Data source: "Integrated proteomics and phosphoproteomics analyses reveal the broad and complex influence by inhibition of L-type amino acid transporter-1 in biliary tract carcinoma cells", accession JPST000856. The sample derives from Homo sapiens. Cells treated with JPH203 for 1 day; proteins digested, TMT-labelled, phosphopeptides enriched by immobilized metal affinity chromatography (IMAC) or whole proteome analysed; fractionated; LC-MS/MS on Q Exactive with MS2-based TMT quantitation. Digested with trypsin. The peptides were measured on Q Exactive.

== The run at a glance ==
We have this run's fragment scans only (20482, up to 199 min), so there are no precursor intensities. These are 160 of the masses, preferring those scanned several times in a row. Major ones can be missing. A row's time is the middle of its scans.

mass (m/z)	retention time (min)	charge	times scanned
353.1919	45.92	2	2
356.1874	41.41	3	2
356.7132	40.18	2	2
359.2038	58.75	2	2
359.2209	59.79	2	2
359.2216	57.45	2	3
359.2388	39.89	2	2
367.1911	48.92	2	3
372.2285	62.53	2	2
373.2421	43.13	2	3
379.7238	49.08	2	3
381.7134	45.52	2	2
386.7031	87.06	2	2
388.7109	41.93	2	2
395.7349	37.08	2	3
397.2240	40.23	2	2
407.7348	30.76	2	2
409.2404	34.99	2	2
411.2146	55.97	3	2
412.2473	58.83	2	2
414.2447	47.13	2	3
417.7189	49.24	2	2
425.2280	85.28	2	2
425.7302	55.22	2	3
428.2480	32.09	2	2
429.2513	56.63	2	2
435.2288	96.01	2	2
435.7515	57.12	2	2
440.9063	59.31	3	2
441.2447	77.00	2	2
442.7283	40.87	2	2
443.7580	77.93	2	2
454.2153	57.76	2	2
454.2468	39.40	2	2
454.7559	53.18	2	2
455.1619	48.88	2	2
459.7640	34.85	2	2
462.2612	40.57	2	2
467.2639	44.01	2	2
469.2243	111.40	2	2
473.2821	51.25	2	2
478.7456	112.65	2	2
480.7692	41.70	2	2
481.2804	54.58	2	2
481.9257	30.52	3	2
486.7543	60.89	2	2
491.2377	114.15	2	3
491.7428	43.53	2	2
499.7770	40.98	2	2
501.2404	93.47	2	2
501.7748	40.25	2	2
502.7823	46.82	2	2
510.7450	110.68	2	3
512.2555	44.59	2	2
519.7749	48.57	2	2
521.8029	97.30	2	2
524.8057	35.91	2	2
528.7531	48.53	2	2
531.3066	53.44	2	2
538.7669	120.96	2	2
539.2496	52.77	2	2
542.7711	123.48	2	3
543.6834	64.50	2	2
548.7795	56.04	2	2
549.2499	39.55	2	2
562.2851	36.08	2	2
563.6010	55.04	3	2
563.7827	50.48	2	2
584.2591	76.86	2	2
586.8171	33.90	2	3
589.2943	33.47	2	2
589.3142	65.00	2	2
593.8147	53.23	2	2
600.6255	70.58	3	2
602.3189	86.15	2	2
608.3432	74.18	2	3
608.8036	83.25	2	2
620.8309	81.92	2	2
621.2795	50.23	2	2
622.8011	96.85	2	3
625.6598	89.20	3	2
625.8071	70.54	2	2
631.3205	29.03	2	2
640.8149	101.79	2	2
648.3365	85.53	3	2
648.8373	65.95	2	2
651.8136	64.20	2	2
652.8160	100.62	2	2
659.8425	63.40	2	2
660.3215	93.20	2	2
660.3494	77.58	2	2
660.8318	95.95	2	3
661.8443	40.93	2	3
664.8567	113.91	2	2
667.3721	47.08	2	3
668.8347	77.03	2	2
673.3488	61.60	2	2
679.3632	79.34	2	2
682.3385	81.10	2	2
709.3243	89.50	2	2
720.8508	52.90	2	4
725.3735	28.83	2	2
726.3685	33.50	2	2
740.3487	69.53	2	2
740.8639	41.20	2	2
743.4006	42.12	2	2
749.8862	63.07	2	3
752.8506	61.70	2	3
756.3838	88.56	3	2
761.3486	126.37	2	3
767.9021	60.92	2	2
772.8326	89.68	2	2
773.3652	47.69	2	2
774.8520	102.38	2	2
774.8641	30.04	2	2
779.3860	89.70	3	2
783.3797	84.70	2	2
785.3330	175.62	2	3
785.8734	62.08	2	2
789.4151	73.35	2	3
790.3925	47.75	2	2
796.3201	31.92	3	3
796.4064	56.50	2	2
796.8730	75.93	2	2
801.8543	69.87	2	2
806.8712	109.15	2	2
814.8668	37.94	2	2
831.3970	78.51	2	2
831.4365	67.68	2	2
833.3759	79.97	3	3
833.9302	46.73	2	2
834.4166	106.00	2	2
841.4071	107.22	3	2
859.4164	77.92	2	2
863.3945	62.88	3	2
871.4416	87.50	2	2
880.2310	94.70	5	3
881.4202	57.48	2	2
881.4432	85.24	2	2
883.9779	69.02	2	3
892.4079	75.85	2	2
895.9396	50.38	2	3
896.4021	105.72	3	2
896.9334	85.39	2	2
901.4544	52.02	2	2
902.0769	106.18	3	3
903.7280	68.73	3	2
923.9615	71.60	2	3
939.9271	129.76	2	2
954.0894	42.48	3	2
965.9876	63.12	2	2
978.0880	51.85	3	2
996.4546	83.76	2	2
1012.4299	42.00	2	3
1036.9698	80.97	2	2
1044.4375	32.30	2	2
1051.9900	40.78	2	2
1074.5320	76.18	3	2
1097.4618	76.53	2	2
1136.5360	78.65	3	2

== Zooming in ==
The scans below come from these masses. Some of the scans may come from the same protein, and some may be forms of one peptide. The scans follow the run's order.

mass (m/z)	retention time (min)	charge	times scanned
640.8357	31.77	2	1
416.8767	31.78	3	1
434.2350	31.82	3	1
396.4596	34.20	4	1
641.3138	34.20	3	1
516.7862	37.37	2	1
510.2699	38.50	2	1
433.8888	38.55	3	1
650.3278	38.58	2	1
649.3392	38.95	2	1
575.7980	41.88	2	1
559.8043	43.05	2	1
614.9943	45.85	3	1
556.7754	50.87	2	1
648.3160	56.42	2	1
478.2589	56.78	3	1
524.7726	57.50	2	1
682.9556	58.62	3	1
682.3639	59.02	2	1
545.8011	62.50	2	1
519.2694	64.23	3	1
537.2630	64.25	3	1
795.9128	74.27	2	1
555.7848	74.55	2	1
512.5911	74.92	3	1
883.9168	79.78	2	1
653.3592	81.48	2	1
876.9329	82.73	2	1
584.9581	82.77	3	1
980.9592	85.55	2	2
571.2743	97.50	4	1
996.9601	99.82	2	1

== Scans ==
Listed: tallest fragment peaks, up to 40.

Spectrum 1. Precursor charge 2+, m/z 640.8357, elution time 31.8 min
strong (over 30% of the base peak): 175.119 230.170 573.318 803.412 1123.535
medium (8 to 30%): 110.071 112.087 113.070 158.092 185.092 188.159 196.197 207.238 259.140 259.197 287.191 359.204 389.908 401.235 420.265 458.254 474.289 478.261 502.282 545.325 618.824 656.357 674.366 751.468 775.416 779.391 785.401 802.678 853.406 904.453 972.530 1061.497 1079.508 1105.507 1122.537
Interpreted peaks: 175.119 [y1 +R], 478.261 [y4 +TTT], 779.391 [y7 +ATE], 287.191 [b1 +[TMT6plex]-G], 401.235 [b2 +N], 502.282 [b3 +T], 573.318 [b4 +A], 674.366 [b5 +T], 803.412 [b6 +E], 904.453 [b7 +T], 158.092 [y1-NH3], 259.140 [y2-NH3], 359.204 [y3-H2O], 656.357 [b5-H2O], 785.401 [b6-H2O], 259.197 [a1], 474.289 [a3], 545.325 [a4], 775.416 [a6], 112.087 [immonium R-NH3], 230.170 [intact tag]
What it could be:
#1 [TMT6plex]-GNTATETTTR, firm
Source protein: Smoothelin (SMTN, P53814)

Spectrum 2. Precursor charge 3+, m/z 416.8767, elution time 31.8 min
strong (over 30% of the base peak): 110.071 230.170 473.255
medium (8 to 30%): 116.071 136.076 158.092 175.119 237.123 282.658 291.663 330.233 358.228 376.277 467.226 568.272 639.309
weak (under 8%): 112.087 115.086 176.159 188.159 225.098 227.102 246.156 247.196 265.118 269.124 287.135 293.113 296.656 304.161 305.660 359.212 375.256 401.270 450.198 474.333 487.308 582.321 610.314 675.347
Interpreted peaks: 175.119 [y1 +R], 304.161 [y2 +E], 467.226 [y3 +Y], 568.272 [y4 +T], 639.309 [y5 +A], 358.228 [b1 +[TMT6plex]-Q], 473.255 [b2 +D], 610.314 [b3 +H], 305.660 [b3^2], 158.092 [y1-NH3], 287.135 [y2-NH3], 450.198 [y3-NH3], 296.656 [b3-H2O^2], 330.233 [a1], 582.321 [a3], 237.123 [int TY-CO], 265.118 [int TY], 293.113 [int YE], 110.071 [immonium H], 112.087 [immonium R-NH3], 136.076 [immonium Y], 230.170 [intact tag]
What it could be:
#1 [TMT6plex]-QDHATYER, firm
Source protein: Nucleolar protein 8 (NOL8, Q76FK4)

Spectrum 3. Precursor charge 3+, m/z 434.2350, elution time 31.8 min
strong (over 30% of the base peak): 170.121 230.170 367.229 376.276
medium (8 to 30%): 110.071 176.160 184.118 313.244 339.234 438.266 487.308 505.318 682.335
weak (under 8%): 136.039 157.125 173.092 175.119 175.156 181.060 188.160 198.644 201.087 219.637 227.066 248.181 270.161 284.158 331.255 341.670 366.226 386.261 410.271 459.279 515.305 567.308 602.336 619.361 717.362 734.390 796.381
Interpreted peaks: 376.276 [y1 +K[TMT6plex]], 505.318 [y2 +E], 619.361 [y3 +N], 734.390 [y4 +D], 367.229 [b1 +[TMT6plex]-H], 184.118 [b1^2], 438.266 [b2 +A], 219.637 [b2^2], 567.308 [b3 +E], 284.158 [b3^2], 682.335 [b4 +D], 341.670 [b4^2], 796.381 [b5 +N], 487.308 [y2-H2O], 602.336 [y3-NH3], 717.362 [y4-NH3], 339.234 [a1], 410.271 [a2], 173.092 [int AE-CO], 201.087 [int AE], 110.071 [immonium H], 230.170 [intact tag]
What it could be:
#1 [TMT6plex]-HAEDNEK[TMT6plex], firm
Source protein: Nucleolar protein 8 (NOL8, Q76FK4)

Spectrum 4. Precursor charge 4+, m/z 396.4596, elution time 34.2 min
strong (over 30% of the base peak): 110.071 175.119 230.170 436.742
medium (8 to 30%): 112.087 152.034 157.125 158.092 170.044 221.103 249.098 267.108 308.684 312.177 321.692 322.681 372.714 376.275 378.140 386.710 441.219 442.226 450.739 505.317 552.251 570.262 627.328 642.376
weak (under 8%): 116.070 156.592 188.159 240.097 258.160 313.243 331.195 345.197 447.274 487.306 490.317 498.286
Interpreted peaks: 175.119 [y1 +R], 312.177 [y2 +H], 156.592 [y2^2], 441.219 [y3 +E], 570.262 [y4 +E], 258.160 [b2^2 +[TMT6plex]-ER], 322.681 [b3^2 +E], 386.710 [b4^2 +Q], 450.739 [b5^2 +Q], 158.092 [y1-NH3], 552.251 [y4-H2O], 498.286 [b2-NH3], 627.328 [b3-NH3], 442.226 [b5-NH3^2], 249.098 [int EH-H2O], 267.108 [int EH], 110.071 [immonium H], 112.087 [immonium R-NH3], 230.170 [intact tag]
What it could be:
#1 [TMT6plex]-EREQQIEEHR, firm
Source protein: Drebrin (DBN1, Q16643)

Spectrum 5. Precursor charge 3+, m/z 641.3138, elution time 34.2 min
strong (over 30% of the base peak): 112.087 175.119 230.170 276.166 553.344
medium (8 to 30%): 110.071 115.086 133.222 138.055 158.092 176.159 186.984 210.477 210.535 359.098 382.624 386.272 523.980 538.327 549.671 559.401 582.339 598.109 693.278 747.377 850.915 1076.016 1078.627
Interpreted peaks: no ion series assigned
What it could be: none found

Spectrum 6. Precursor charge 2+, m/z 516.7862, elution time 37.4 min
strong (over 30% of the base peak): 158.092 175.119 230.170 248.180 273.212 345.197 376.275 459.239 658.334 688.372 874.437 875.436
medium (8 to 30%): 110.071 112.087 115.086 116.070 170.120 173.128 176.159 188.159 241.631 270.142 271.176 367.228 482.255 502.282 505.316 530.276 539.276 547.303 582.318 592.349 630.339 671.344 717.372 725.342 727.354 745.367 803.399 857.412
Interpreted peaks: 175.119 [y1 +R], 688.372 [y6], 345.197 [b1 +[TMT6plex]-N[Deamidated]], 459.239 [b2 +N], 530.276 [b3 +A], 658.334 [b4 +Q], 745.367 [b5 +S], 158.092 [y1-NH3], 271.176 [y2-NH3], 671.344 [y6-NH3], 727.354 [b5-H2O], 502.282 [a3], 630.339 [a4], 717.372 [a5], 112.087 [immonium R-NH3], 230.170 [intact tag]
What it could be:
#1 [TMT6plex]-N[Deamidated]NAQSIR, firm
Source protein: Guanine nucleotide-binding protein-like 3 (GNL3, Q9BVP2)

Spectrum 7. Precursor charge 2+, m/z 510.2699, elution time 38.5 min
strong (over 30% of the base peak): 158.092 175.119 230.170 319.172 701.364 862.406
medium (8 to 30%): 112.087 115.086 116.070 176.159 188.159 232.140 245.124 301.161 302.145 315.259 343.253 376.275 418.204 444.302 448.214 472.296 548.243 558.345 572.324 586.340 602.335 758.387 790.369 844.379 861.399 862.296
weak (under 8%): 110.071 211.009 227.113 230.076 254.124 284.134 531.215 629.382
Interpreted peaks: 175.119 [y1 +R], 319.172 [y3 +GS], 548.243 [y5 +ND], 343.253 [b1 +[TMT6plex]-L], 472.296 [b2 +E], 586.340 [b3 +N], 701.364 [b4 +D], 758.387 [b5 +G], 158.092 [y1-NH3], 245.124 [y2-NH3], 301.161 [y3-H2O], 302.145 [y3-NH3], 531.215 [y5-NH3], 315.259 [a1], 444.302 [a2], 558.345 [a3], 230.076 [int ND], 112.087 [immonium R-NH3], 230.170 [intact tag]
What it could be:
#1 [TMT6plex]-LENDGSR, firm
Source protein: Nuclear pore complex protein Nup93 (NUP93, Q8N1F7)

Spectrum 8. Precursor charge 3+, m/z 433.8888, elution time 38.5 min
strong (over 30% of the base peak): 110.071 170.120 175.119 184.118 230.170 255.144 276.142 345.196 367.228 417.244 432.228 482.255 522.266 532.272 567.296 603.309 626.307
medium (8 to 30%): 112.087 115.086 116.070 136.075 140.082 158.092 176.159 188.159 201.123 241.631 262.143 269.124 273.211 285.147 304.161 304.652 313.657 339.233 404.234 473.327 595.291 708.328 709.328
Interpreted peaks: 175.119 [y1 +R], 304.161 [y2 +E], 417.244 [y3 +L], 532.272 [y4 +D], 603.309 [y5 +A], 367.228 [b1 +[TMT6plex]-H], 184.118 [b1^2], 482.255 [b2 +D], 241.631 [b2^2], 285.147 [b3^2 +S], 626.307 [b4 +G], 313.657 [b4^2], 158.092 [y1-NH3], 276.142 [b3-H2O^2], 304.652 [b4-H2O^2], 339.233 [a1], 110.071 [immonium H], 112.087 [immonium R-NH3], 230.170 [intact tag]
What it could be:
#1 [TMT6plex]-HDSGAADLER, firm
Source protein: Huntingtin-interacting protein K (HYPK, Q9NX55)

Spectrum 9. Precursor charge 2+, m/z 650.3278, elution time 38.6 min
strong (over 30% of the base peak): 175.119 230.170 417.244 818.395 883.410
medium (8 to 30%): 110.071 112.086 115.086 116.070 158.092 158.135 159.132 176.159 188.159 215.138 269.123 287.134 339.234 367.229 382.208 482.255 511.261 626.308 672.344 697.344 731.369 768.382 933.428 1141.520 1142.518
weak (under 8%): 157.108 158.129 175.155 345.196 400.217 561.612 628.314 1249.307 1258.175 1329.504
The same neutral mass as scan 8, in a different charge state and at about the same time. Recurring here: that scan's b1, b2, b4, y1 and y3.
Interpreted peaks: 175.119 [y1 +R], 417.244 [y3 +LE], 731.369 [y7], 818.395 [y8 +S], 933.428 [y9 +D], 367.229 [b1 +[TMT6plex]-H], 482.255 [b2 +D], 626.308 [b4 +SG], 697.344 [b5 +A], 768.382 [b6 +A], 883.410 [b7 +D], 157.108 [y1-H2O], 158.092 [y1-NH3], 287.134 [y2-NH3], 400.217 [y3-NH3], 339.234 [a1], 110.071 [immonium H], 112.086 [immonium R-NH3], 230.170 [intact tag]
What it could be:
#1 [TMT6plex]-HDSGAADLER, firm
Source protein: Huntingtin-interacting protein K (HYPK, Q9NX55)

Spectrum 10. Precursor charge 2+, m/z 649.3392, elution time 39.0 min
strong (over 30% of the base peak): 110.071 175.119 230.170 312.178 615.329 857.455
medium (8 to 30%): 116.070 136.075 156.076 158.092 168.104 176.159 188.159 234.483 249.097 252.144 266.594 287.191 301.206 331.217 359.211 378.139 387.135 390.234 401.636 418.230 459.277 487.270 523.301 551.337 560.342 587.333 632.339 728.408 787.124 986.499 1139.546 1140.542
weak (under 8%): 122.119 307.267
Interpreted peaks: 175.119 [y1 +R], 312.178 [y2 +H], 359.211 [b1 +[TMT6plex]-E], 487.270 [b2 +Q], 615.329 [b3 +Q], 728.408 [b4 +I], 857.455 [b5 +E], 986.499 [b6 +E], 158.092 [y1-NH3], 331.217 [a1], 459.277 [a2], 587.333 [a3], 110.071 [immonium H], 230.170 [intact tag]
What it could be:
#1 [TMT6plex]-EQQIEEHR, firm
Source protein: Drebrin (DBN1, Q16643)

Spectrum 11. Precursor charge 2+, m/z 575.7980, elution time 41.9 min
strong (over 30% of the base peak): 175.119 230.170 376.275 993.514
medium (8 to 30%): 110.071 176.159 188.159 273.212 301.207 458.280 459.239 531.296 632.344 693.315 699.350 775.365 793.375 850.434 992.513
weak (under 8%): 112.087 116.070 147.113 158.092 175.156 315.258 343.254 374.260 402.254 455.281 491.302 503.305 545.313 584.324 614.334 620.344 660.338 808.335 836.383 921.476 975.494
Interpreted peaks: 175.119 [y1 +R], 693.315 [y6], 808.335 [y7 +D], 343.254 [b1 +[TMT6plex]-L], 458.280 [b2 +D], 545.313 [b3 +S], 632.344 [b4 +S], 158.092 [y1-NH3], 614.334 [b4-H2O], 315.258 [a1], 112.087 [immonium R-NH3], 230.170 [intact tag]
What it could be:
#1 [TMT6plex]-LDSSTQDR, firm
Source protein: Bromodomain-containing protein 7 (BRD7, Q9NPI1)

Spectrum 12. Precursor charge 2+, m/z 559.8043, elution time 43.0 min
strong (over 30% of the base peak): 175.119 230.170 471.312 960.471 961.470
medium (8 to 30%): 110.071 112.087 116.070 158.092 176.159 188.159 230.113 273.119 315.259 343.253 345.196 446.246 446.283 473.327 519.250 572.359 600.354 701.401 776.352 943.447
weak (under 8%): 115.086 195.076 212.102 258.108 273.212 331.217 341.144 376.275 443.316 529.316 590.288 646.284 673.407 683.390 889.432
Interpreted peaks: 175.119 [y1 +R], 519.250 [y4 +TQD], 776.352 [y6 +QE], 343.253 [b1 +[TMT6plex]-L], 471.312 [b2 +Q], 600.354 [b3 +E], 701.401 [b4 +T], 158.092 [y1-NH3], 273.119 [y2-NH3], 683.390 [b4-H2O], 315.259 [a1], 443.316 [a2], 572.359 [a3], 673.407 [a4], 212.102 [int TQ-H2O], 230.113 [int TQ], 258.108 [int QE], 112.087 [immonium R-NH3], 230.170 [intact tag]
What it could be:
#1 [TMT6plex]-LQETQDR, firm
Source protein: Transcription initiation factor TFIID subunit 7 (TAF7, Q15545)

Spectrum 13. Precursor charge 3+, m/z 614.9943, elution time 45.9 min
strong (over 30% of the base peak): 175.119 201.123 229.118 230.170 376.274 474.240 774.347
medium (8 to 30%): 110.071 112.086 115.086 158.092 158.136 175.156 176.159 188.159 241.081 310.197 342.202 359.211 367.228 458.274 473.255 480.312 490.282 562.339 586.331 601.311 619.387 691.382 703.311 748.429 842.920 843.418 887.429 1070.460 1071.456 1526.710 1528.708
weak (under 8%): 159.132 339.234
Interpreted peaks: 376.274 [y1 +K[TMT6plex]], 562.339 [y3 +GE], 691.382 [y4 +E], 367.228 [b1 +[TMT6plex]-H], 480.312 [b2 +L], 619.387 [b3-NH3], 310.197 [b3-NH3^2], 748.429 [b4-NH3], 339.234 [a1], 110.071 [immonium H], 112.086 [immonium R-NH3], 230.170 [intact tag]
What it could be:
#1 [TMT6plex]-HLREEEEEGEK[TMT6plex], firm
Source protein: Coiled-coil domain-containing protein 12 (CCDC12, Q8WUD4)

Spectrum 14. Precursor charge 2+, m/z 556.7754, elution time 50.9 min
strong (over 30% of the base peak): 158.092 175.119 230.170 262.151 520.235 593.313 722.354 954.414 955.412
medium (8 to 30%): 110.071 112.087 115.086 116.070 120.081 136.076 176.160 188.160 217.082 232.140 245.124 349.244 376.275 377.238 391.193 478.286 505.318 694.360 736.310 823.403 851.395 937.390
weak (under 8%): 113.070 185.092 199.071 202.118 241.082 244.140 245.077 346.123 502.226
Interpreted peaks: 175.119 [y1 +R], 262.151 [y2 +S], 391.193 [y3 +E], 520.235 [y4 +E], 736.310 [y6 +TD], 377.238 [b1 +[TMT6plex]-F], 478.286 [b2 +T], 593.313 [b3 +D], 722.354 [b4 +E], 851.395 [b5 +E], 158.092 [y1-NH3], 244.140 [y2-H2O], 245.124 [y2-NH3], 502.226 [y4-H2O], 349.244 [a1], 694.360 [a4], 823.403 [a5], 199.071 [int TD-H2O], 217.082 [int TD], 245.077 [int DE], 346.123 [int TDE], 112.087 [immonium R-NH3], 120.081 [immonium F], 230.170 [intact tag]
What it could be:
#1 [TMT6plex]-FTDEESR, firm
Source protein: Bcl-2-associated transcription factor 1 (BCLAF1, Q9NYF8)

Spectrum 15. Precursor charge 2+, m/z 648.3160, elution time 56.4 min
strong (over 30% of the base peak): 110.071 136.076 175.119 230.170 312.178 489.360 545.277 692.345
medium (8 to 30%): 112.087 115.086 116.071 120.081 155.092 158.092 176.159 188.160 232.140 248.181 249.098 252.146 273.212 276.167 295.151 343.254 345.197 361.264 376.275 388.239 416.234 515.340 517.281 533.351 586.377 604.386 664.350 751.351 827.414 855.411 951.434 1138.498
Interpreted peaks: 175.119 [y1 +R], 312.178 [y2 +H], 751.351 [y5 +FYE], 951.434 [y7 +AE], 345.197 [b1 +[TMT6plex]-D], 416.234 [b2 +A], 545.277 [b3 +E], 692.345 [b4 +F], 855.411 [b5 +Y], 158.092 [y1-NH3], 295.151 [y2-NH3], 388.239 [a2], 517.281 [a3], 664.350 [a4], 827.414 [a5], 110.071 [immonium H], 112.087 [immonium R-NH3], 120.081 [immonium F], 136.076 [immonium Y], 230.170 [intact tag]
What it could be:
#1 [TMT6plex]-DAEFYEHR, firm
Source protein: Bifunctional 3'-phosphoadenosine 5'-phosphosulfate synthase 2 (PAPSS2, O95340)

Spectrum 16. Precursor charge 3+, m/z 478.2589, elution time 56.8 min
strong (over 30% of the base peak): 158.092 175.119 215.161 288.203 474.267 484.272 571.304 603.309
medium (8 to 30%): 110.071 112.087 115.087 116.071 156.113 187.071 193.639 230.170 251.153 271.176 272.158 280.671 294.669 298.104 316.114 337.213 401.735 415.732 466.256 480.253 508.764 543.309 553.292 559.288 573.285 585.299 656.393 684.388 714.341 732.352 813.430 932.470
Interpreted peaks: 175.119 [y1 +R], 288.203 [y2 +L], 474.267 [y4 +GE], 603.309 [y5 +E], 732.352 [y6 +E], 932.470 [y8 +SL], 193.639 [b1^2 +[TMT6plex]-R], 251.153 [b2^2 +D], 294.669 [b3^2 +S], 415.732 [b5^2 +LE], 480.253 [b6^2 +E], 508.764 [b7^2 +G], 573.285 [b8^2 +E], 158.092 [y1-NH3], 271.176 [y2-NH3], 585.299 [y5-H2O], 714.341 [y6-H2O], 484.272 [b2-NH3], 571.304 [b3-NH3], 684.388 [b4-NH3], 813.430 [b5-NH3], 187.071 [int EG], 298.104 [int EEG-H2O], 316.114 [int EEG], 112.087 [immonium R-NH3], 230.170 [intact tag]
What it could be:
#1 [TMT6plex]-RDSLEEGELR, firm
Source protein: Cyclin-dependent kinase 11B (CDK11B, P21127) (or a close relative)

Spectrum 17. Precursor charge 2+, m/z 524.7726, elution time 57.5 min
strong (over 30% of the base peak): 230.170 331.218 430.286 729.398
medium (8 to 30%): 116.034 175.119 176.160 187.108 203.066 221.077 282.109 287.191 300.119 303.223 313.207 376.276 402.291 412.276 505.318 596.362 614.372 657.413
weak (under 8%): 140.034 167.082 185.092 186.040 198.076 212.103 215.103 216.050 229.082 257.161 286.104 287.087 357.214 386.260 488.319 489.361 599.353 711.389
Interpreted peaks: 221.077 [y2 +DS], 331.218 [b1 +[TMT6plex]-T], 430.286 [b2 +V], 614.372 [b4 +PS], 729.398 [b5 +D], 203.066 [y2-H2O], 412.276 [b2-H2O], 596.362 [b4-H2O], 711.389 [b5-H2O], 303.223 [a1], 402.291 [a2], 167.082 [int PS-H2O], 185.092 [int PS], 187.108 [int DV-CO], 215.103 [int DV], 282.109 [int PSD-H2O], 300.119 [int PSD], 230.170 [intact tag]
What it could be:
#1 [TMT6plex]-TVPSDVDS, fair
Source protein: Receptor expression-enhancing protein 4 (REEP4, Q9H6H4), if the peptide is right

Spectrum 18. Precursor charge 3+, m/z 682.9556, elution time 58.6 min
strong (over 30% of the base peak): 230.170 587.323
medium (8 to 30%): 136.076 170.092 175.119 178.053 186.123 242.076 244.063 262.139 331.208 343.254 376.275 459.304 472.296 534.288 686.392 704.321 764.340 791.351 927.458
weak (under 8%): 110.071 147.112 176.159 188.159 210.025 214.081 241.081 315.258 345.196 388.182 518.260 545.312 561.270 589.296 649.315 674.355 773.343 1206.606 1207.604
Interpreted peaks: no ion series assigned
What it could be: no peptide assigned

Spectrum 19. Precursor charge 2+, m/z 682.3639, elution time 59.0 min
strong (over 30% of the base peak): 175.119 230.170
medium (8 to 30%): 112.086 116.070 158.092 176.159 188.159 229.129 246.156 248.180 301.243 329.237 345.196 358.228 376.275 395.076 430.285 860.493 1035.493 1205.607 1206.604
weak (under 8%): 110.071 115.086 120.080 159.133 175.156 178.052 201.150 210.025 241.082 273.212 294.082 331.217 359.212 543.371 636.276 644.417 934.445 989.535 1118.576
Interpreted peaks: 175.119 [y1 +R], 246.156 [y2 +A], 934.445 [y8], 1035.493 [y9 +T], 329.237 [b1 +[TMT6plex]-V], 430.285 [b2 +T], 543.371 [b3 +L], 644.417 [b4 +T], 860.493 [b6 +SE], 989.535 [b7 +E], 1118.576 [b8 +E], 158.092 [y1-NH3], 229.129 [y2-NH3], 301.243 [a1], 112.086 [immonium R-NH3], 230.170 [intact tag]
What it could be:
#1 [TMT6plex]-VTLTSEEEAR, firm
Source protein: L-lactate dehydrogenase A chain (LDHA, P00338)

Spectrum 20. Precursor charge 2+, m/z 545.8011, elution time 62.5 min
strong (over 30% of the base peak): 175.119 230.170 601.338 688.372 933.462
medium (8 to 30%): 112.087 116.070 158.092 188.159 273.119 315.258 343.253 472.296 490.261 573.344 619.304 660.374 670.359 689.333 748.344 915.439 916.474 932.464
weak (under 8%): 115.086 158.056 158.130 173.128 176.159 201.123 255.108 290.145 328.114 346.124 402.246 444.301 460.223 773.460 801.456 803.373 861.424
Interpreted peaks: 175.119 [y1 +R], 290.145 [y2 +D], 490.261 [y4 +SI], 619.304 [y5 +E], 748.344 [y6 +E], 343.253 [b1 +[TMT6plex]-I], 472.296 [b2 +E], 601.338 [b3 +E], 688.372 [b4 +S], 801.456 [b5 +I], 916.474 [b6 +D], 158.092 [y1-NH3], 273.119 [y2-NH3], 670.359 [b4-H2O], 315.258 [a1], 444.301 [a2], 573.344 [a3], 660.374 [a4], 773.460 [a5], 173.128 [int SI-CO], 201.123 [int SI], 328.114 [int EES-H2O], 346.124 [int EES], 112.087 [immonium R-NH3], 230.170 [intact tag]
What it could be:
#1 [TMT6plex]-IEESIDR, firm
Source protein: DNA replication licensing factor MCM6 (MCM6, Q14566)

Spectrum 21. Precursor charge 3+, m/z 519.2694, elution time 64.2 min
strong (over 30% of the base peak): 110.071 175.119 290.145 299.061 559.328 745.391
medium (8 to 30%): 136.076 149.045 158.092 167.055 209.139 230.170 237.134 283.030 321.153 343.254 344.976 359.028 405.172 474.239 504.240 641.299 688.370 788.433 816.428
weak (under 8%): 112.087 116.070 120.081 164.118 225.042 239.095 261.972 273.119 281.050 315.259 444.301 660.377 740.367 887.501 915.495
Interpreted peaks: 175.119 [y1 +R], 290.145 [y2 +D], 405.172 [y3 +N[Deamidated]], 504.240 [y4 +V], 641.299 [y5 +H], 321.153 [y5^2], 740.367 [y6 +V], 343.254 [b1 +[TMT6plex]-L], 444.301 [b2 +T], 559.328 [b3 +D], 688.370 [b4 +E], 745.391 [b5 +G], 816.428 [b6 +A], 915.495 [b7 +V], 158.092 [y1-NH3], 273.119 [y2-NH3], 315.259 [a1], 660.377 [a4], 788.433 [a6], 887.501 [a7], 209.139 [int VH-CO], 237.134 [int VH], 110.071 [immonium H], 112.087 [immonium R-NH3], 230.170 [intact tag]
What it could be:
#1 [TMT6plex]-LTDEGAVHVN[Deamidated]DR, firm
Source protein: Protein transport protein Sec24B (SEC24B, O95487)

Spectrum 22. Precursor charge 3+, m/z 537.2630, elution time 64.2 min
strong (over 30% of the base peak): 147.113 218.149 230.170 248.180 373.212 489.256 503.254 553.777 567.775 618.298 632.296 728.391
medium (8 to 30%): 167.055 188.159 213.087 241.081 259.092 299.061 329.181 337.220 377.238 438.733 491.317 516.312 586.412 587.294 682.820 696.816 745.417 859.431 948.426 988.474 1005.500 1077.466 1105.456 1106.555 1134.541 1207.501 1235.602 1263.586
Interpreted peaks: 438.733 [y5^2], 1005.500 [y6 +E], 503.254 [y6^2], 1134.541 [y7 +E], 567.775 [y7^2], 1263.586 [y8 +E], 632.296 [y8^2], 859.431 [y5-NH3], 988.474 [y6-NH3]
What it could be:
#1 [TMT6plex]-DEEEC[Carbamidomethyl]NEPK[TMT6plex] picked at isotope +2, speculative
#2 [TMT6plex]-SVQSREENEM[Oxidation]R, speculative
Source protein: E3 ubiquitin-protein ligase HECTD1 (HECTD1, Q9ULT8), if the peptide is right

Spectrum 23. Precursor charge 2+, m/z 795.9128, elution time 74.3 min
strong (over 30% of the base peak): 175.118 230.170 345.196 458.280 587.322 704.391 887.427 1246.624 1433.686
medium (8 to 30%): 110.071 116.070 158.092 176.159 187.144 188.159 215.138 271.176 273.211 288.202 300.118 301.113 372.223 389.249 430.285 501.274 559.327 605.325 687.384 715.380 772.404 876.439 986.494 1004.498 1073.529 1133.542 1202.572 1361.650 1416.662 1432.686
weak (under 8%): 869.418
Interpreted peaks: 175.118 [y1 +R], 288.202 [y2 +I], 389.249 [y3 +T], 605.325 [y5 +SE], 704.391 [y6 +V], 876.439 [y8 +GD], 1004.498 [y9 +Q], 1133.542 [y10 +E], 1246.624 [y11 +L], 345.196 [b1 +[TMT6plex]-D], 458.280 [b2 +L], 587.322 [b3 +E], 715.380 [b4 +Q], 772.404 [b5 +G], 887.427 [b6 +D], 986.494 [b7 +V], 1073.529 [b8 +S], 1202.572 [b9 +E], 158.092 [y1-NH3], 271.176 [y2-NH3], 372.223 [y3-NH3], 869.418 [b6-H2O], 430.285 [a2], 559.327 [a3], 687.384 [a4], 187.144 [int TI-CO], 215.138 [int TI], 301.113 [int QGD], 230.170 [intact tag]
What it could be:
#1 [TMT6plex]-DLEQGDVSETIR, firm
Source protein: DNA ligase 3 (LIG3, P49916)

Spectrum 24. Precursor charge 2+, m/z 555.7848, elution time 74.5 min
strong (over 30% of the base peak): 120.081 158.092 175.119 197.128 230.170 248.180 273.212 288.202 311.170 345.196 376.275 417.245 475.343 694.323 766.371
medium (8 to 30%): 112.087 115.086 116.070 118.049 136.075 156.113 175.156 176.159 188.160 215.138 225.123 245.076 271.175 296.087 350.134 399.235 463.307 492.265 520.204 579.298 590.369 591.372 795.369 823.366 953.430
Interpreted peaks: 175.119 [y1 +R], 288.202 [y2 +I], 417.245 [y3 +E], 766.371 [y6 +FSD], 345.196 [b1 +[TMT6plex]-N[Deamidated]], 492.265 [b2 +F], 579.298 [b3 +S], 694.323 [b4 +D], 823.366 [b5 +E], 158.092 [y1-NH3], 271.175 [y2-NH3], 399.235 [y3-H2O], 795.369 [a5], 245.076 [int DE], 350.134 [int FSD], 112.087 [immonium R-NH3], 120.081 [immonium F], 230.170 [intact tag]
What it could be:
#1 [TMT6plex]-N[Deamidated]FSDEIR, firm
Source protein: Nuclear pore complex protein Nup93 (NUP93, Q8N1F7)

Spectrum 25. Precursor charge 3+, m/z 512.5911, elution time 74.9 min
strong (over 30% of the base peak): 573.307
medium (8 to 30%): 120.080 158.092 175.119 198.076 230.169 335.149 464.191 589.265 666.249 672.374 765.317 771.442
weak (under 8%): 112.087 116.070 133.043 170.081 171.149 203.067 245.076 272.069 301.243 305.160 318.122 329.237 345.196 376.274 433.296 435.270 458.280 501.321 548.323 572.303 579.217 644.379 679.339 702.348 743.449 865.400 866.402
Interpreted peaks: 175.119 [y1 +R], 335.149 [y2 +C[Carbamidomethyl]], 464.191 [y3 +E], 579.217 [y4 +D], 666.249 [y5 +S], 765.317 [y6 +V], 329.237 [b1 +[TMT6plex]-V], 458.280 [b2 +E], 573.307 [b3 +D], 672.374 [b4 +V], 771.442 [b5 +V], 158.092 [y1-NH3], 318.122 [y2-NH3], 301.243 [a1], 644.379 [a4], 743.449 [a5], 203.067 [int SD], 245.076 [int ED], 112.087 [immonium R-NH3], 133.043 [immonium C(cam)], 230.169 [intact tag]
What it could be:
#1 [TMT6plex]-VEDVVVSDEC[Carbamidomethyl]R, firm
Source protein: Glucosamine 6-phosphate N-acetyltransferase (GNPNAT1, Q96EK6)

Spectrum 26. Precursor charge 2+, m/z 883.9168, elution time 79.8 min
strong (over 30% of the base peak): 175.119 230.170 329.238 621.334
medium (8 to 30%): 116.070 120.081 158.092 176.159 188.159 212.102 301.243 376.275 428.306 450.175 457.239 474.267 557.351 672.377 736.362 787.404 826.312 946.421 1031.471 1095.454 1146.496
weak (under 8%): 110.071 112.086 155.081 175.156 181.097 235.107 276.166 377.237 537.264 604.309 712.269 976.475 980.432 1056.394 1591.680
Interpreted peaks: 175.119 [y1 +R], 276.166 [y2 +T], 474.267 [y4 +PT], 621.334 [y5 +F], 736.362 [y6 +D], 980.432 [y8 +ED], 1095.454 [y9 +D], 329.238 [b1 +[TMT6plex]-V], 428.306 [b2 +V], 557.351 [b3 +E], 672.377 [b4 +D], 787.404 [b5 +D], 1031.471 [b7 +ED], 1146.496 [b8 +D], 158.092 [y1-NH3], 457.239 [y4-NH3], 604.309 [y5-NH3], 301.243 [a1], 112.086 [immonium R-NH3], 120.081 [immonium F], 230.170 [intact tag]
What it could be:
#1 [TMT6plex]-VVEDDEDDFPTTR, firm
Source protein: Ceramide transfer protein (CERT1, Q9Y5P4)

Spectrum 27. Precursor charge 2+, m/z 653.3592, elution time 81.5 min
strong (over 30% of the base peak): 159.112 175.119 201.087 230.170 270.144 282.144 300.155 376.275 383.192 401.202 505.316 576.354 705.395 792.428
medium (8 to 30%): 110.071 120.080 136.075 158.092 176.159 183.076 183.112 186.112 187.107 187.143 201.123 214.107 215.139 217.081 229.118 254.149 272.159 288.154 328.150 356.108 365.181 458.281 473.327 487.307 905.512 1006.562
Interpreted peaks: 376.275 [y1 +K[TMT6plex]], 505.316 [y2 +E], 576.354 [y3 +A], 705.395 [y4 +E], 792.428 [y5 +S], 905.512 [y6 +L], 1006.562 [y7 +T], 201.087 [b2 +[Acetyl]-AS], 300.155 [b3 +V], 401.202 [b4 +T], 487.307 [y2-H2O], 183.076 [b2-H2O], 282.144 [b3-H2O], 383.192 [b4-H2O], 272.159 [a3], 159.112 [int SV-CO], 183.112 [int VT-H2O], 187.107 [int SV], 187.143 [int TL-CO], 201.123 [int VT], 215.139 [int TL], 217.081 [int SE], 270.144 [int SVT-H2O], 288.154 [int SVT], 230.170 [intact tag]
What it could be:
#1 [Acetyl]-ASVTLSEAEK[TMT6plex], firm
Source protein: Exosome complex component RRP42 (EXOSC7, Q15024)

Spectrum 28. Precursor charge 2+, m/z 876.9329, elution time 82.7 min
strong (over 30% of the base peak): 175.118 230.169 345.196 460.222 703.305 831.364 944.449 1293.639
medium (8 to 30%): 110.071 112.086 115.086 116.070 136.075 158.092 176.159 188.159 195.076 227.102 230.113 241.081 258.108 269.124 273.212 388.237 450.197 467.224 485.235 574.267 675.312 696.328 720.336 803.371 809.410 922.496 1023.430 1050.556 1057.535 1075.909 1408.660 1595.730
Interpreted peaks: 175.118 [y1 +R], 467.224 [y3 +YE], 696.328 [y5 +TQ], 809.410 [y6 +I], 922.496 [y7 +L], 1050.556 [y8 +Q], 1293.639 [y10 +NE], 1408.660 [y11 +D], 345.196 [b1 +[TMT6plex]-D], 460.222 [b2 +D], 574.267 [b3 +N], 703.305 [b4 +E], 831.364 [b5 +Q], 944.449 [b6 +L], 1057.535 [b7 +I], 158.092 [y1-NH3], 450.197 [y3-NH3], 675.312 [a4], 803.371 [a5], 230.113 [int TQ], 258.108 [int EQ], 485.235 [int NEQL], 112.086 [immonium R-NH3], 136.075 [immonium Y], 230.169 [intact tag]
What it could be:
#1 [TMT6plex]-DDNEQLITQYER, firm
Source protein: C-Jun-amino-terminal kinase-interacting protein 4 (SPAG9, O60271)

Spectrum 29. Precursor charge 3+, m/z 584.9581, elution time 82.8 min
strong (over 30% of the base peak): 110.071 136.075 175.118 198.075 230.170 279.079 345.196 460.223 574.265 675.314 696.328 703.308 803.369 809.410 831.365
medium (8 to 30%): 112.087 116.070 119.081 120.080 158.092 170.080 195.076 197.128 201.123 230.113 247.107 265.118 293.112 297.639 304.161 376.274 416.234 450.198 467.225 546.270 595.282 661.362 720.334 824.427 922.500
The same neutral mass as scan 28, at another charge and at about the same time. The peaks in common include that scan's b3, b4, b5, y1, y3, y5, y6 and y7.
Interpreted peaks: 175.118 [y1 +R], 304.161 [y2 +E], 467.225 [y3 +Y], 595.282 [y4 +Q], 696.328 [y5 +T], 809.410 [y6 +I], 922.500 [y7 +L], 345.196 [b1 +[TMT6plex]-D], 460.223 [b2 +D], 574.265 [b3 +N], 703.308 [b4 +E], 831.365 [b5 +Q], 158.092 [y1-NH3], 450.198 [y3-NH3], 546.270 [a3], 675.314 [a4], 803.369 [a5], 230.113 [int TQ], 265.118 [int YE-CO], 293.112 [int YE], 112.087 [immonium R-NH3], 136.075 [immonium Y], 230.170 [intact tag]
What it could be:
#1 [TMT6plex]-DDNEQLITQYER, firm
Source protein: C-Jun-amino-terminal kinase-interacting protein 4 (SPAG9, O60271)

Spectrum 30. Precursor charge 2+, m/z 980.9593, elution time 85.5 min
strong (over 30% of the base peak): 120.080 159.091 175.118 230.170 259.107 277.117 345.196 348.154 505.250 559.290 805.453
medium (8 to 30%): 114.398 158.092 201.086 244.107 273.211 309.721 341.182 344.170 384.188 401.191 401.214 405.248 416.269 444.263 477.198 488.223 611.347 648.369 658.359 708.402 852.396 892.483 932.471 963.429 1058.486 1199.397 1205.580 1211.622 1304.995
Interpreted peaks: 175.118 [y1 +R], 401.214 [y3 +PE], 611.347 [y5 +PL], 708.402 [y6 +P], 805.453 [y7 +P], 892.483 [y8 +S], 345.196 [b1 +[TMT6plex]-D], 444.263 [b2 +V], 559.290 [b3 +D], 658.359 [b4 +V], 158.092 [y1-NH3], 384.188 [y3-NH3], 1205.580 [y11-H3PO4], 1058.486 [b8-H3PO4], 416.269 [a2], 405.248 [int PPPL], 230.170 [intact tag]
What it could be:
#1 [TMT6plex]-DVDVS[Phospho]EDSPPPLPER, good
#2 [TMT6plex]-DVDVSEDS[Phospho]PPPLPER, speculative
Source protein: Tyrosine-protein phosphatase non-receptor type 12 (PTPN12, Q05209)

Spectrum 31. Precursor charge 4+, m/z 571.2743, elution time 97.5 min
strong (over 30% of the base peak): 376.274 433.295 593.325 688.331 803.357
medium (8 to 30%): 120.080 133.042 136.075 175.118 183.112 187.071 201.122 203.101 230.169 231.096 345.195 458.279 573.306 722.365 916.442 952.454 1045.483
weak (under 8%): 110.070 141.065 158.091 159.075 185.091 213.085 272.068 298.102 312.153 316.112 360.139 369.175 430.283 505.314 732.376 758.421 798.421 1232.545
Interpreted peaks: 376.274 [y1 +K[TMT6plex]], 433.295 [y2 +G], 593.325 [y3 +C[Carbamidomethyl]], 722.365 [y4 +E], 952.454 [y6 +TE], 345.195 [b1 +[TMT6plex]-D], 458.279 [b2 +I], 573.306 [b3 +D], 688.331 [b4 +D], 803.357 [b5 +D], 916.442 [b6 +L], 1045.483 [b7 +E], 430.283 [a2], 159.075 [int EG-CO], 183.112 [int VT-H2O], 187.071 [int EG], 201.122 [int VT], 203.101 [int TE-CO], 213.085 [int TE-H2O], 231.096 [int TE], 298.102 [int EGE-H2O], 316.112 [int EGE], 360.139 [int TEE], 133.042 [immonium C(cam)], 230.169 [intact tag]
What it could be:
#1 [TMT6plex]-DIDDDLEGEVTEEC[Carbamidomethyl]GK[TMT6plex], firm
Source protein: Poly(U)-binding-splicing factor PUF60 (PUF60, Q9UHX1)

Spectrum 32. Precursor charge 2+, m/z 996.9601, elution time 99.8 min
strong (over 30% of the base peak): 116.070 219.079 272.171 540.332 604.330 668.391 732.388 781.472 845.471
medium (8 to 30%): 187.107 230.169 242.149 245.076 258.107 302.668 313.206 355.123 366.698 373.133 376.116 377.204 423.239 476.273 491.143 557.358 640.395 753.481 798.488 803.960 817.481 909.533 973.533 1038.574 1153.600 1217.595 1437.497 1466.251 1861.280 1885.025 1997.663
Interpreted peaks: 116.070 [y1 +P], 187.107 [y2 +A], 377.204 [b1 +[TMT6plex]-M[Oxidation]], 476.273 [b2 +V], 604.330 [b3 +Q], 732.388 [b4 +Q], 845.471 [b5 +L], 973.533 [b6 +Q], 1217.595 [b8 +ED], 540.332 [b3-CH4SO], 668.391 [b4-CH4SO], 781.472 [b5-CH4SO], 909.533 [b6-CH4SO], 1038.574 [b7-CH4SO], 1153.600 [b8-CH4SO], 817.481 [a5], 355.123 [int QED-H2O], 373.133 [int QED], 376.116 [int DME], 491.143 [int DMED], 230.169 [intact tag]
What it could be:
#1 [TMT6plex]-M[Oxidation]VQQLQEDVDMEDAP, firm
Source protein: Probable ribosome biogenesis protein RLP24 (RSL24D1, Q9UHA3)

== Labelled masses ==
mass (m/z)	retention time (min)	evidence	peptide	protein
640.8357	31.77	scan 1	[TMT6plex]-GNTATETTTR	SMTN
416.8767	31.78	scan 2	[TMT6plex]-QDHATYER	NOL8
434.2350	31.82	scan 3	[TMT6plex]-HAEDNEK[TMT6plex]	NOL8
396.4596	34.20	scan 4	[TMT6plex]-EREQQIEEHR	DBN1
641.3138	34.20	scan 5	unknown	-
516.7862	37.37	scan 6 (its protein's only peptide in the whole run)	[TMT6plex]-N[Deamidated]NAQSIR	GNL3 (rests on one peptide)
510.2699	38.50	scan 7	[TMT6plex]-LENDGSR	NUP93
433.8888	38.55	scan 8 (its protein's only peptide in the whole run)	[TMT6plex]-HDSGAADLER	HYPK (rests on one peptide)
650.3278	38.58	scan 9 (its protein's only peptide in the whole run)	[TMT6plex]-HDSGAADLER	HYPK (rests on one peptide)
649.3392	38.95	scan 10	[TMT6plex]-EQQIEEHR	DBN1
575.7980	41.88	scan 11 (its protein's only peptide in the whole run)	[TMT6plex]-LDSSTQDR	BRD7 (rests on one peptide)
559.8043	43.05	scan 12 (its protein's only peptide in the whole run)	[TMT6plex]-LQETQDR	TAF7 (rests on one peptide)
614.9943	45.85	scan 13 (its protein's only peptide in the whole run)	[TMT6plex]-HLREEEEEGEK[TMT6plex]	CCDC12 (rests on one peptide)
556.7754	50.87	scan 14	[TMT6plex]-FTDEESR	BCLAF1
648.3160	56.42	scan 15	[TMT6plex]-DAEFYEHR	PAPSS2
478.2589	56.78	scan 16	[TMT6plex]-RDSLEEGELR	CDK11B (or a close relative)
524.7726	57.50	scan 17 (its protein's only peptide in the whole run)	[TMT6plex]-TVPSDVDS (uncertain)	REEP4, if the peptide is right (rests on one peptide)
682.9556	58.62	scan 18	unknown	-
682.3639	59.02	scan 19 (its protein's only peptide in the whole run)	[TMT6plex]-VTLTSEEEAR	LDHA (rests on one peptide)
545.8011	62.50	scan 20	[TMT6plex]-IEESIDR	MCM6
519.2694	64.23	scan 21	[TMT6plex]-LTDEGAVHVN[Deamidated]DR	SEC24B
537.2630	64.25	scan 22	[TMT6plex]-DEEEC[Carbamidomethyl]NEPK[TMT6plex] picked at isotope +2 (only a guess)	HECTD1, if the peptide is right
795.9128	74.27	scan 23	[TMT6plex]-DLEQGDVSETIR	LIG3
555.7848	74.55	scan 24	[TMT6plex]-N[Deamidated]FSDEIR	NUP93
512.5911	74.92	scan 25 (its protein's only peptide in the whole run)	[TMT6plex]-VEDVVVSDEC[Carbamidomethyl]R	GNPNAT1 (rests on one peptide)
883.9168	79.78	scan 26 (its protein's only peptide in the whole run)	[TMT6plex]-VVEDDEDDFPTTR	CERT1 (rests on one peptide)
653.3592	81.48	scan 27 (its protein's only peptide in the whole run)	[Acetyl]-ASVTLSEAEK[TMT6plex]	EXOSC7 (rests on one peptide)
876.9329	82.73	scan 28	[TMT6plex]-DDNEQLITQYER	SPAG9
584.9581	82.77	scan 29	[TMT6plex]-DDNEQLITQYER	SPAG9
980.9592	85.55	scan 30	[TMT6plex]-DVDVS[Phospho]EDSPPPLPER (site uncertain)	PTPN12
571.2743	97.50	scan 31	[TMT6plex]-DIDDDLEGEVTEEC[Carbamidomethyl]GK[TMT6plex]	PUF60
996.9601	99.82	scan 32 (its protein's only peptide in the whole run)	[TMT6plex]-M[Oxidation]VQQLQEDVDMEDAP	RSL24D1 (rests on one peptide)

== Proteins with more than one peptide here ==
- Scans 2 and 3: 2 peptides of Nucleolar protein 8 (NOL8, Q76FK4). These scans cover residues 754-760 and 952-959 of its 1167 residues.
- Scans 4 and 10: 2 peptides of Drebrin (DBN1, Q16643). These scans cover residues 227-236 of its 649 residues.
- Scans 7 and 24: 2 peptides of Nuclear pore complex protein Nup93 (NUP93, Q8N1F7). These scans cover residues 587-593 and 736-742 of its 819 residues.